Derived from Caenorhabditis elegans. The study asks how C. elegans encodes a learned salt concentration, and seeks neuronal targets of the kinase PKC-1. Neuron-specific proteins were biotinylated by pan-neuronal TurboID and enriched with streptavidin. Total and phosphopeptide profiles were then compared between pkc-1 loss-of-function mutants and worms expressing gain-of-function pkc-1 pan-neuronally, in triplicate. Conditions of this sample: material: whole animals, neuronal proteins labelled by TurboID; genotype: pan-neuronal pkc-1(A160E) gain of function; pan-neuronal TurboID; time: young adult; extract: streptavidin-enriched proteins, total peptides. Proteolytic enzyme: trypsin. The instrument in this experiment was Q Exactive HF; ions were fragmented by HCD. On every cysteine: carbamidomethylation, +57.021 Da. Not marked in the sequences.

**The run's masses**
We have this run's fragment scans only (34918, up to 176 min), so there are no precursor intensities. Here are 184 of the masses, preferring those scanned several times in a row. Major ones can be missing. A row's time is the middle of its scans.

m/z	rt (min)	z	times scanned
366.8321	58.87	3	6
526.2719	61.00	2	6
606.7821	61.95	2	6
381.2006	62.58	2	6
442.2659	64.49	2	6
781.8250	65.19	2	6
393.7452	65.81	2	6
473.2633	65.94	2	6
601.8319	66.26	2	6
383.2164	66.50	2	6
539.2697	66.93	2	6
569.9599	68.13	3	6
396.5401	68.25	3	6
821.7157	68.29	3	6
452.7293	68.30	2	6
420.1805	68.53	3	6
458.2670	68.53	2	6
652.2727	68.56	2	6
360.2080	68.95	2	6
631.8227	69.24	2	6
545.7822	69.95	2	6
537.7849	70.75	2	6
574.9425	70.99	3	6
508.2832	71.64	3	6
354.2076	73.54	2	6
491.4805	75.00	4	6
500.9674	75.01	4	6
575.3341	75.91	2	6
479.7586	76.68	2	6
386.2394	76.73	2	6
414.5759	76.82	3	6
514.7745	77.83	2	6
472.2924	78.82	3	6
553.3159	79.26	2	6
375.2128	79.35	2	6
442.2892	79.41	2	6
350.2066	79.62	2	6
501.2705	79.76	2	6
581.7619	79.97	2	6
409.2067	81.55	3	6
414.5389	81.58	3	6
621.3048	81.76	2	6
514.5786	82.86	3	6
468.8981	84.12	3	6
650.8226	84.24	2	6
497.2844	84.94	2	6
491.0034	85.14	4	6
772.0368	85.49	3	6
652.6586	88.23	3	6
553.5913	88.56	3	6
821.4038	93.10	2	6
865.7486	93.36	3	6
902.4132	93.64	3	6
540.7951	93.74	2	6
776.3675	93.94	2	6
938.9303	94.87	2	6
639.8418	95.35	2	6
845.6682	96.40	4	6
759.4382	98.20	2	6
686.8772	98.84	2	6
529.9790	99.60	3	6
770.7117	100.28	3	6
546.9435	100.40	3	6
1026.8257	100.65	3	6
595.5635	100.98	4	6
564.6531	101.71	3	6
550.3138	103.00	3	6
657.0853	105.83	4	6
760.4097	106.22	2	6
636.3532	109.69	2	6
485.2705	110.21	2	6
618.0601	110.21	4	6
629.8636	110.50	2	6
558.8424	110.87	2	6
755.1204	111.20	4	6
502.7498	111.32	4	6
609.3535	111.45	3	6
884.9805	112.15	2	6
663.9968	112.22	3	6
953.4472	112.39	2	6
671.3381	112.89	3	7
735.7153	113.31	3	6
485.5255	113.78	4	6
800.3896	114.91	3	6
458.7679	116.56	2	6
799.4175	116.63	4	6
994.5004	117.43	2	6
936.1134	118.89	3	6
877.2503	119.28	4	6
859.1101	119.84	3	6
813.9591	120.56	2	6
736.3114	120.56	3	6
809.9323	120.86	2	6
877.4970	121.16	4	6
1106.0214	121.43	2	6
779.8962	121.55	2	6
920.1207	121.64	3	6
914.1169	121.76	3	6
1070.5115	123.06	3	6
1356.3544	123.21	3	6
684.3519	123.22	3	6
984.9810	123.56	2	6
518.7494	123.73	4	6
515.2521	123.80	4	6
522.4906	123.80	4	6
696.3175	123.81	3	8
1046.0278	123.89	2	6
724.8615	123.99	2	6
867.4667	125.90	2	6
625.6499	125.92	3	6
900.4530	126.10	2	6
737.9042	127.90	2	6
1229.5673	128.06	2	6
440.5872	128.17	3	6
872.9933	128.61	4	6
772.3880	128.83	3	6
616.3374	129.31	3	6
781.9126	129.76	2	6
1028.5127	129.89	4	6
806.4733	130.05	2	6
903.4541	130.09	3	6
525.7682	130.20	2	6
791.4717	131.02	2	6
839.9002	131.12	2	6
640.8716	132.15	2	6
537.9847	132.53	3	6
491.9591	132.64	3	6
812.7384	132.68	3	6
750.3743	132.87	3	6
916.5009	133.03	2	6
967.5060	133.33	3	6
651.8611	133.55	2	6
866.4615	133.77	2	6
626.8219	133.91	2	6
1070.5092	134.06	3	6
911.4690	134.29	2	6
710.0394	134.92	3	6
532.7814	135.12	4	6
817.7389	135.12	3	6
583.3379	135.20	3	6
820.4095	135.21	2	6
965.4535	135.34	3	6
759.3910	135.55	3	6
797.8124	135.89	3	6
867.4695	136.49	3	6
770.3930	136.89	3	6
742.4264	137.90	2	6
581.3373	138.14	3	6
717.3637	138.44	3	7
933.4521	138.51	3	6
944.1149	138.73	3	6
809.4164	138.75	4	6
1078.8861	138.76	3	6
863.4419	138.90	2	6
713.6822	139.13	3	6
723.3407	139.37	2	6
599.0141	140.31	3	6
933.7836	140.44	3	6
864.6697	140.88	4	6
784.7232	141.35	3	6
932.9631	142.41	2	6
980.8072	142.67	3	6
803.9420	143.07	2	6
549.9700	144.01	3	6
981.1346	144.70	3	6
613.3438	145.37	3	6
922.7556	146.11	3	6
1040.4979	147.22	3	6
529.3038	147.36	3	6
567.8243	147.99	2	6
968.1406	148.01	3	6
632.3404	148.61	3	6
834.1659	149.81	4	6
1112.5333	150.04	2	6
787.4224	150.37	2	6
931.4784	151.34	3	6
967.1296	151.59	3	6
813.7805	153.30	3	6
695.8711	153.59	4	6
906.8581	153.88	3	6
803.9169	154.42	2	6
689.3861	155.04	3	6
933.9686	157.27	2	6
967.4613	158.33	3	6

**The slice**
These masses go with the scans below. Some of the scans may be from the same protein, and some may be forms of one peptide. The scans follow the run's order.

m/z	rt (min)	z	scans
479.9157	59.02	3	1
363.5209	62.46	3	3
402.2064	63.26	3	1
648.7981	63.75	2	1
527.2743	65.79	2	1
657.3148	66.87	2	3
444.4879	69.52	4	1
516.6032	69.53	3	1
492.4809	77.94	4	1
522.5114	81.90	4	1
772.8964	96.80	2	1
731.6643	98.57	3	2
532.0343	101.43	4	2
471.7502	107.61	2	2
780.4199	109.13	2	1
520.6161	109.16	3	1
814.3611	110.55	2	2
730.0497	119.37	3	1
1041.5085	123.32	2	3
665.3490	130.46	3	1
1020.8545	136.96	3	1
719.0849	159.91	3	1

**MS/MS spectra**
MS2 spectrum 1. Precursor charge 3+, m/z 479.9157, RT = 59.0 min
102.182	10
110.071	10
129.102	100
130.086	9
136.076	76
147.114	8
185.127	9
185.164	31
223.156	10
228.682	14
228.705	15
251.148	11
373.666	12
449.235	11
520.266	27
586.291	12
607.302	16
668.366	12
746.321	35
Top candidate: KLPAGSNYSASSQK 90%
From: Nuclear pore complex protein 5 (npp-5, Q19131)
Fragment ions:
ion	m/z
y1	147.114
y4	449.235
y5	520.266
y6	607.302
b7	668.366
y1-18	129.102
y1-17	130.086
immonium Y	136.076

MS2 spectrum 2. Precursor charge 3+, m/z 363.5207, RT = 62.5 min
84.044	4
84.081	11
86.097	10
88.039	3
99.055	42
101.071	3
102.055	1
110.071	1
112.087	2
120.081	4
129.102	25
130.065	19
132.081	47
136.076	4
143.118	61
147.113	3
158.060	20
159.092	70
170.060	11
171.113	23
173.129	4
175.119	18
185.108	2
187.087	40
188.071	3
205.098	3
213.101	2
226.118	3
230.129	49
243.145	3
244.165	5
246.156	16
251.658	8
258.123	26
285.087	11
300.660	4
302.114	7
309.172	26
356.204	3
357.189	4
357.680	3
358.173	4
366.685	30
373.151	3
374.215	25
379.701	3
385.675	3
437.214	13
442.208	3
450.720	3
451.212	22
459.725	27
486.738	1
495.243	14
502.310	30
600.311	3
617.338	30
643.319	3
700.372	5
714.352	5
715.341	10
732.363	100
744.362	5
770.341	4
Top candidate: KNNAQSAAER 80%
From: Serpentine receptor class gamma (srv-5, Q5DX32), if the peptide is right
Fragment ions:
ion	m/z
y1	175.119
y7	732.363
y7(2+)	366.685
b2	243.145
b3	357.189
b6	643.319
b7	714.352
b7(2+)	357.680
y3-17	358.173
y7-17	715.341
b2-17	226.118
immonium E-18	84.044
immonium K-17	84.081
immonium Q	101.071
immonium E	102.055
immonium R-17	112.087

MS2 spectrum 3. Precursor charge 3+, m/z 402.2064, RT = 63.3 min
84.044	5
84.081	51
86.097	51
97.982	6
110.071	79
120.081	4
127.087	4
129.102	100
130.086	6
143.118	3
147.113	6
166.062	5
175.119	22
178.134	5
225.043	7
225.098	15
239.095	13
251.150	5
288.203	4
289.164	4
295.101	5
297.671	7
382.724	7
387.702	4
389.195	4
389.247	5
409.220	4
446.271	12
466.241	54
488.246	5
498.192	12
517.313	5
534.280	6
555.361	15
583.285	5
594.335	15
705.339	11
Top candidate: HSTDGLKGFSR 99%
From: Protein disulfide-isomerase (pdi-3, G5ED07)
Fragment ions:
ion	m/z
y1	175.119
y3	409.220
y4	466.241
y5	594.335
y5(2+)	297.671
y7(2+)	382.724
y10(2+)	534.280
b2	225.098
b5	498.192
immonium K-17	84.081
immonium L/I	86.097
immonium H	110.071
immonium F	120.081

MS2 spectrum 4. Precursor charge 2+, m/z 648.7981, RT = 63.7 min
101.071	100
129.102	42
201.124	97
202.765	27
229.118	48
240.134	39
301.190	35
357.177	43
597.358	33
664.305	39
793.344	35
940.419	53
Top candidate: VEQFESACAQK 90%
From: Galactokinase (tag-96, O01969)
Fragment ions:
ion	m/z
y6	664.305
y7	793.344
y8	940.419
b2	229.118
b3	357.177
y1-18	129.102
a2	201.124
immonium Q	101.071

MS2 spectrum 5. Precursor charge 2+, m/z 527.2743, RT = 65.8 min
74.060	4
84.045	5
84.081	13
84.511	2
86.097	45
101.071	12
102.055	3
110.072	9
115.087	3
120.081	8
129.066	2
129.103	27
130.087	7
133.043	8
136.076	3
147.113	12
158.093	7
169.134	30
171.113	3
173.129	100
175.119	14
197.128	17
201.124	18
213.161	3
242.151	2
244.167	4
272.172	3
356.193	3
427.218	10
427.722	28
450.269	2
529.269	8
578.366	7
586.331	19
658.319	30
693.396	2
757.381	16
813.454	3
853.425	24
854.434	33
Top candidate: TVCDKFGVK 99%
From: Protein disulfide-isomerase (pdi-3, G5ED07)
Fragment ions:
ion	m/z
y1	147.113
y4	450.269
y5	578.366
y6	693.396
y7	853.425
y7(2+)	427.218
b2	201.124
y1-18	129.103
y1-17	130.087
a1	74.060
a2	173.129
immonium K-17	84.081
immonium F	120.081
immonium C(cam)	133.043

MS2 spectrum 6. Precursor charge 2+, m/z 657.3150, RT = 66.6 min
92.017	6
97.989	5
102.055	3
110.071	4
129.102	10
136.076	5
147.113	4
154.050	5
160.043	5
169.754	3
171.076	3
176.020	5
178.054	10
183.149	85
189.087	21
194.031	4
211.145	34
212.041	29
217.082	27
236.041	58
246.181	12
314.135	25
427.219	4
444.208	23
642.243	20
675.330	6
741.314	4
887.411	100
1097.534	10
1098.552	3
Top candidate: SEPIPDEQGDVK 99%
From: Protein disulfide-isomerase (pdi-3, G5ED07)
Fragment ions:
ion	m/z
y1	147.113
y2	246.181
y6	675.330
y8	887.411
y8(2+)	444.208
b2	217.082
b3	314.135
b4	427.219
y1-18	129.102
a2	189.087
int(PI-28)	183.149
int(PI)	211.145
immonium E	102.055

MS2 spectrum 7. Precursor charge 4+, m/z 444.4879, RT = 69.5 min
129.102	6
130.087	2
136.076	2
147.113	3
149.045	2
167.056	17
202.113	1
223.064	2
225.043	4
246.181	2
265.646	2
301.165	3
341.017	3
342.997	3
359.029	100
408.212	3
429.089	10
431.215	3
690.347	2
Top candidate: HGVHVAVDAAKPMTDVK 90%
From: Adenylate kinase (let-754, P34346)
Fragment ions:
ion	m/z
y1	147.113
y2	246.181
y6	690.347
b4	431.215
b5(2+)	265.646
b6(2+)	301.165
b8(2+)	408.212
y1-18	129.102
y1-17	130.087

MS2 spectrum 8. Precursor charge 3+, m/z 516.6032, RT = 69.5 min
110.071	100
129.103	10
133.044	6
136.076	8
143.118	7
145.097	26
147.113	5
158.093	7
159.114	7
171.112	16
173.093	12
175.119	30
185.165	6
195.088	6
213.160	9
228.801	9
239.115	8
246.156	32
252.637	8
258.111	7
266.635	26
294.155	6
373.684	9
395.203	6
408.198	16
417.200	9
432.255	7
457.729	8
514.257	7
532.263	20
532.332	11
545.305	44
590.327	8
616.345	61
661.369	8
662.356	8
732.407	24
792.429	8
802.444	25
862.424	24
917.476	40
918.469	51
Top candidate: HTVGHVDSVAGLEAR 99%
From: Adenine phosphoribosyltransferase (aprt-1, P91455)
Fragment ions:
ion	m/z
y1	175.119
y2	246.156
y5	545.305
y6	616.345
y8	802.444
y9	917.476
b2	239.115
b4	395.203
b5	532.263
b5(2+)	266.635
b7(2+)	373.684
b8(2+)	417.200
y1-17	158.093
b5-18	514.257
b8-18(2+)	408.198
b9-18(2+)	457.729
int(VA-28)	143.118
int(VA)	171.112
int(GH)	195.088
int(VGH)	294.155
immonium H	110.071

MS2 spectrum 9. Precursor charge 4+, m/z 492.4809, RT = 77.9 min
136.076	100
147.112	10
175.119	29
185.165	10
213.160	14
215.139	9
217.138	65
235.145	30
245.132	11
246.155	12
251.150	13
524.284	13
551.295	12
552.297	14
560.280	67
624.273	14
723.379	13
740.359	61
Top candidate: unassigned

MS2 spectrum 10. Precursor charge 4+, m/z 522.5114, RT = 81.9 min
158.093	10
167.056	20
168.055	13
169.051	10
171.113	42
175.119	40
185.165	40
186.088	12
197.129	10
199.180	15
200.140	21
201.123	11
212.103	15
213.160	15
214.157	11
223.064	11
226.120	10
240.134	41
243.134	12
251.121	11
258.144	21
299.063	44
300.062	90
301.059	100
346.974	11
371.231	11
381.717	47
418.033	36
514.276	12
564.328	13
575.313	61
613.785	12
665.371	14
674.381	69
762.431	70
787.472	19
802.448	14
Top candidate: GLANPSKDDYYTPTFNKR 90%
From: NADH dehydrogenase [ubiquinone] 1 beta subcomplex subunit 6 (ndub-6, Q23597)
Fragment ions:
ion	m/z
y1	175.119
y4	564.328
y5	665.371
y6	762.431
y6(2+)	381.717
b2	171.113
y1-17	158.093
a3	214.157

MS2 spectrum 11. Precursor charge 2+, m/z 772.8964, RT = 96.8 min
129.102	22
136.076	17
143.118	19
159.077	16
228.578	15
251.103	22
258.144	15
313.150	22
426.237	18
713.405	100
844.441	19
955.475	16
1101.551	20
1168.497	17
Top candidate: SAATIEQMPPMLQK 90%
From: mRNA-decapping enzyme 1 (dcap-1, Q9N363)
Fragment ions:
ion	m/z
y6	713.405
y7	844.441
y9	1101.551
b2	159.077
y1-18	129.102
y2-17	258.144
y8-17	955.475
b4-18	313.150
b5-18	426.237

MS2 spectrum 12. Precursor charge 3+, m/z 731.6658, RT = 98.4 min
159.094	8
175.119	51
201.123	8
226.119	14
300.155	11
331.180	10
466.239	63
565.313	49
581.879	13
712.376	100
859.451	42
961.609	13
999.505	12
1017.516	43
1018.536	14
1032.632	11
Top candidate: KEWNQSNCEGTFFVYQR 90%
From: mRNA-decapping enzyme 1 (dcap-1, Q9N363)
Fragment ions:
ion	m/z
y1	175.119
y3	466.239
y4	565.313
y5	712.376
y6	859.451
y8	1017.516
y8-18	999.505
immonium W	159.094

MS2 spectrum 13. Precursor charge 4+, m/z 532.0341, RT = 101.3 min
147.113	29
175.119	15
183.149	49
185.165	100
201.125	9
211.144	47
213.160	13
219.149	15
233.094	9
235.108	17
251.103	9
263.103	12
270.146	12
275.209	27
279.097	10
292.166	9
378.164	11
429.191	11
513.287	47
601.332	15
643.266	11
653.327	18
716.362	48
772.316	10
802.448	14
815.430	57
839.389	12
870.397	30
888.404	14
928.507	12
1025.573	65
Top candidate: LVQYHQMTVPLVDYYKK 99%
From: Adenylate kinase (let-754, P34346)
Fragment ions:
ion	m/z
y1	147.113
y2	275.209
y4	601.332
y5	716.362
y6	815.430
y7	928.507
y8	1025.573
y8(2+)	513.287
b2	213.160
a2	185.165
int(PL-28)	183.149
int(TV)	201.125
int(PL)	211.144
int(MT)	233.094
int(DY-28)	251.103
int(DY)	279.097
int(YK)	292.166
int(VDY)	378.164
int(QYH)	429.191

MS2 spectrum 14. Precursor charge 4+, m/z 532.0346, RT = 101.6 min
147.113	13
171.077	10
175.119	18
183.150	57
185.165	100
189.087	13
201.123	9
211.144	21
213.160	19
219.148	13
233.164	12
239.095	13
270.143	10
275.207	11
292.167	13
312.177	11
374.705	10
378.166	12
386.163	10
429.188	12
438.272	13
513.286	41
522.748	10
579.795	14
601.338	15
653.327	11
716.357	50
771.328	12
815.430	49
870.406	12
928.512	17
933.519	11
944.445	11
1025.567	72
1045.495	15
The same precursor as scan 13 and at about the same time. Shared peaks include scan 13's y1, y2, y4, y5, y6, y7, y8 and y8(2+).
Top candidate: LVQYHQMTVPLVDYYKK 99%
From: Adenylate kinase (let-754, P34346)
Fragment ions:
ion	m/z
y1	147.113
y2	275.207
y3	438.272
y4	601.338
y5	716.357
y6	815.430
y7	928.512
y8	1025.567
y8(2+)	513.286
b2	213.160
a2	185.165
int(PL-28)	183.150
int(TV)	201.123
int(PL)	211.144
int(YK)	292.167
int(VDY)	378.166
int(QYH)	429.188

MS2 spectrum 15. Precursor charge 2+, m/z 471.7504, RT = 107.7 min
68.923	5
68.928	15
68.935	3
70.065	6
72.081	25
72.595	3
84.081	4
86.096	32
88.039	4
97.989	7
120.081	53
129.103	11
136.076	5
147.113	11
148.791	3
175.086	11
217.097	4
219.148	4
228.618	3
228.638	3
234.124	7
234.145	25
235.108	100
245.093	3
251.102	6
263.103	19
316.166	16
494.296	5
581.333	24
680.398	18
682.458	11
Top candidate: DFVSFISK 99%
From: Protein disulfide-isomerase (pdi-3, G5ED07)
Fragment ions:
ion	m/z
y1	147.113
y2	234.145
y4	494.296
y5	581.333
y6	680.398
b2	263.103
y1-18	129.103
b2-18	245.093
a1	88.039
a2	235.108
immonium V	72.081
immonium K-17	84.081
immonium L/I	86.096
immonium F	120.081

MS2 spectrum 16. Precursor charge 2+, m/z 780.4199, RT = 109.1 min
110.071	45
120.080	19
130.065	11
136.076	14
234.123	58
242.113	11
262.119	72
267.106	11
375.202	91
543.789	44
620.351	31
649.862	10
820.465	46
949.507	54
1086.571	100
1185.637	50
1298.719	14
Top candidate: NFLVHETVGFAGIR 90%
From: Protein disulfide-isomerase (pdi-3, G5ED07)
Fragment ions:
ion	m/z
y6	620.351
y8	820.465
y9	949.507
y10	1086.571
y10(2+)	543.789
y11	1185.637
y12	1298.719
y12(2+)	649.862
b2	262.119
b3	375.202
a2	234.123
int(HE)	267.106
immonium H	110.071
immonium F	120.080

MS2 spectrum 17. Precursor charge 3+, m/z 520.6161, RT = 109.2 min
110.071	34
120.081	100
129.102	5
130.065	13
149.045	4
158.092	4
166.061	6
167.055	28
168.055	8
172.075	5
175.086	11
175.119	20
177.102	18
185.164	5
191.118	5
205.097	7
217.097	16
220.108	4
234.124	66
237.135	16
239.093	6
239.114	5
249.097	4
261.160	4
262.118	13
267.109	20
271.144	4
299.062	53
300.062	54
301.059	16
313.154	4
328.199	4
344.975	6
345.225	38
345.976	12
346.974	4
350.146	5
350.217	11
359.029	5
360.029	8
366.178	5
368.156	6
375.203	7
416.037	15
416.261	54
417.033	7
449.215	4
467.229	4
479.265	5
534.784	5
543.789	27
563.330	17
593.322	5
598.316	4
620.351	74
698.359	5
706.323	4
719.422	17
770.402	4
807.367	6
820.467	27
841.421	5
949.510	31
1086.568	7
Same neutral mass as scan 16, at another charge and at about the same time. Recurring here: that scan's b2, b3, y6, y8, y9, y10 and y10(2+).
Top candidate: NFLVHETVGFAGIR 99%
From: Protein disulfide-isomerase (pdi-3, G5ED07)
Fragment ions:
ion	m/z
y1	175.119
y3	345.225
y4	416.261
y5	563.330
y6	620.351
y7	719.422
y8	820.467
y9	949.510
y10	1086.568
y10(2+)	543.789
y11(2+)	593.322
b2	262.118
b3	375.203
b7	841.421
y1-17	158.092
y3-17	328.199
y10-18(2+)	534.784
a2	234.124
int(GF-28)	177.102
int(GF)	205.097
int(VH)	237.135
int(HE-28)	239.114
int(HE-18)	249.097
int(FL)	261.160
int(HE)	267.109
int(HET-18)	350.146
int(LVH)	350.217
int(VHE)	366.178
int(HET)	368.156
int(VHET)	467.229
int(LVHE)	479.265
immonium H	110.071
immonium F	120.081

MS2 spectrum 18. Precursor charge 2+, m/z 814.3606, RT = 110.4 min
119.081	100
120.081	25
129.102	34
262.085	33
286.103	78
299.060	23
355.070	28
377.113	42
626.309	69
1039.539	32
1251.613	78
Top candidate: no peptide assigned

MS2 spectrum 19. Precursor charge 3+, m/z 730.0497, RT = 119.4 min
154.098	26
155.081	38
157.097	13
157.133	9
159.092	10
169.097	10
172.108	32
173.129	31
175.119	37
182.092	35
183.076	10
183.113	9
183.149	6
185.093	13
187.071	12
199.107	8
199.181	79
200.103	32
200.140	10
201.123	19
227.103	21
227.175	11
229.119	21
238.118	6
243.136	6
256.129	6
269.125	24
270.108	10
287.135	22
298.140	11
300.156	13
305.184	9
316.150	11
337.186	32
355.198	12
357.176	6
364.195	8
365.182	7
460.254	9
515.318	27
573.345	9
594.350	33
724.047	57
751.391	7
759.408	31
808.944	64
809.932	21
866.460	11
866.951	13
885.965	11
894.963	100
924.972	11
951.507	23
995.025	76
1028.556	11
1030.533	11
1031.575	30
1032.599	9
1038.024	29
Top candidate: QASIGDVNTDRPGIFSIIER 99%
From: Acyl-CoA-binding protein homolog 3 (acbp-3, Q20507)
Fragment ions:
ion	m/z
y1	175.119
y10(2+)	594.350
y13(2+)	759.408
y14(2+)	808.944
y15(2+)	866.460
y16(2+)	894.963
y17(2+)	951.507
y18(2+)	995.025
b2	200.103
b3	287.135
y16-18(2+)	885.965
b2-18	182.092
b2-17	183.076
b3-18	269.125
b3-17	270.108
a2	172.108
prec-18(3+)	724.047
int(PG)	155.081
int(SI-28)	173.129
int(SI-18)	183.113
int(II-28)	199.181
int(SI)	201.123
int(II)	227.175
int(IE)	243.136

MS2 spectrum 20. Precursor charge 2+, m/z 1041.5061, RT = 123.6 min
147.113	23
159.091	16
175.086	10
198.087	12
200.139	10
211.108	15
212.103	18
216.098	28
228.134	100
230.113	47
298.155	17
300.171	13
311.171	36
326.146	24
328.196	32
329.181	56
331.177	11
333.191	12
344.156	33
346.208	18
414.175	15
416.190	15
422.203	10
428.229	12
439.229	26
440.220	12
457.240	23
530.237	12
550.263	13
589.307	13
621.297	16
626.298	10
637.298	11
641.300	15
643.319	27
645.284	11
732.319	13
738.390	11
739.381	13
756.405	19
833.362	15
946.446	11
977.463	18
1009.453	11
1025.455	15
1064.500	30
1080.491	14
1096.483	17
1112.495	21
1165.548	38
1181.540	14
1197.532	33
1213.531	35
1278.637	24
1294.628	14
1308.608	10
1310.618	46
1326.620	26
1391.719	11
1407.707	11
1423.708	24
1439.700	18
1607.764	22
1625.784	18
Top candidate: not identified

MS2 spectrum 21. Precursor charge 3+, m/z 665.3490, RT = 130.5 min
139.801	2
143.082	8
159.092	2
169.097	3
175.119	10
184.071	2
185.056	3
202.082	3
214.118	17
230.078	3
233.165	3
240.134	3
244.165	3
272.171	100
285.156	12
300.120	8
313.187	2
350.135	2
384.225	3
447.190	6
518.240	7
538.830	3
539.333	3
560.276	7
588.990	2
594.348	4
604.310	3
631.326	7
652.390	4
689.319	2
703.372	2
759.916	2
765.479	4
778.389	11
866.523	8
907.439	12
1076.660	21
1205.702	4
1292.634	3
Top candidate: NDPSDFIEPLTLNHILR 90%
From: mRNA-decapping enzyme 1 (dcap-1, Q9N363)
Fragment ions:
ion	m/z
y1	175.119
y5	652.390
y6	765.479
y7	866.523
y9	1076.660
y9(2+)	538.830
y10	1205.702
y15(3+)	588.990
b2	230.078
y10-18(2+)	594.348
a2	202.082
int(DPS)	300.120
int(SDF)	350.135
int(PSDF)	447.190
int(PSDFI)	560.276
int(PSDFIE)	689.319
y9(2+) iso1	539.333
Probable second peptide in the scan: AAAAVGYVGAGTVEFIMDPR/3 at m/z 665.67, with b2 143.082, b3 214.118, y2 272.171, b4 285.156, b5 384.225, y4 518.240, b7 604.310, y5 631.326, y6 778.389, y7 907.439, y12 1292.634

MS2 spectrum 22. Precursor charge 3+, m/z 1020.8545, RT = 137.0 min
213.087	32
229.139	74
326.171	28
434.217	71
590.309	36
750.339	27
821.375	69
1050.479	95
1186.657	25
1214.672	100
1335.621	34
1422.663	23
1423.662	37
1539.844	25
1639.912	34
Top candidate: VCALGFRPITVPDIVSGEVTQACGVMQR 90%
From: serine--tRNA ligase (sars-2, G5EF77)
Fragment ions:
ion	m/z
y3	434.217
y5	590.309
y6	750.339
y7	821.375
y9	1050.479
y12	1335.621
y13	1422.663
b11	1214.672
b14	1539.844
int(PD)	213.087
int(PDI)	326.171
y13 iso1	1423.662

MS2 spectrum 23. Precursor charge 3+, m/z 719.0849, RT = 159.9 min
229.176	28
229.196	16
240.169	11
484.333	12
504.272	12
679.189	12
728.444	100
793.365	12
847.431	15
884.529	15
Top candidate: GFLFGPQVAIQLGVPFVPIR 60%
From: Adenine phosphoribosyltransferase (aprt-1, P91455), if the peptide is right
Fragment ions:
ion	m/z
y4	484.333
y6	728.444
y8	884.529

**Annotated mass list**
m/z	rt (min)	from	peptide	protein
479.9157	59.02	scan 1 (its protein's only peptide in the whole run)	KLPAGSNYSASSQK	npp-5 (rests on one peptide)
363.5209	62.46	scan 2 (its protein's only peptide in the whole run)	KNNAQSAAER (uncertain)	srv-5, if the peptide is right (rests on one peptide)
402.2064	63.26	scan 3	HSTDGLKGFSR	pdi-3
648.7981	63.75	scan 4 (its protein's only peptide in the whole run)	VEQFESACAQK	tag-96 (rests on one peptide)
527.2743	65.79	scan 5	TVCDKFGVK	pdi-3
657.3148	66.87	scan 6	SEPIPDEQGDVK	pdi-3
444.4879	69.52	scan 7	HGVHVAVDAAKPMTDVK	let-754
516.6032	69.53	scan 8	HTVGHVDSVAGLEAR	aprt-1
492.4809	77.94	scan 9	not assigned	-
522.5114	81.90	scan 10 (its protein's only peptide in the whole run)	GLANPSKDDYYTPTFNKR	ndub-6 (rests on one peptide)
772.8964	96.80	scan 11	SAATIEQMPPMLQK	dcap-1
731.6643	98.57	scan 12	KEWNQSNCEGTFFVYQR	dcap-1
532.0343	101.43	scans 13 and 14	LVQYHQMTVPLVDYYKK	let-754
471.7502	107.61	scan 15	DFVSFISK	pdi-3
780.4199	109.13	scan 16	NFLVHETVGFAGIR	pdi-3
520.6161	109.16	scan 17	NFLVHETVGFAGIR	pdi-3
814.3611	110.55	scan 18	not assigned	-
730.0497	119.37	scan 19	QASIGDVNTDRPGIFSIIER	acbp-3
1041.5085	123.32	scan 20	not assigned	-
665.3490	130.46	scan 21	NDPSDFIEPLTLNHILR	dcap-1
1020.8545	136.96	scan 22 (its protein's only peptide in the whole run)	VCALGFRPITVPDIVSGEVTQACGVMQR	sars-2 (rests on one peptide)
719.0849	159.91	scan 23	GFLFGPQVAIQLGVPFVPIR (uncertain)	aprt-1, if the peptide is right

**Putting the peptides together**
- Scans 3, 5, 6, 15, 16 and 17: 5 peptides of Protein disulfide-isomerase (pdi-3, G5ED07). These scans cover residues 85-93, 226-239, 354-365 and 460-478 of its 488 residues.
- Scans 7, 13 and 14: 2 peptides of Adenylate kinase (let-754, P34346). These scans cover residues 198-231 of its 251 residues.
- Scans 11, 12 and 21: 3 peptides of mRNA-decapping enzyme 1 (dcap-1, Q9N363). These scans cover residues 47-63, 77-93 and 195-208 of its 332 residues.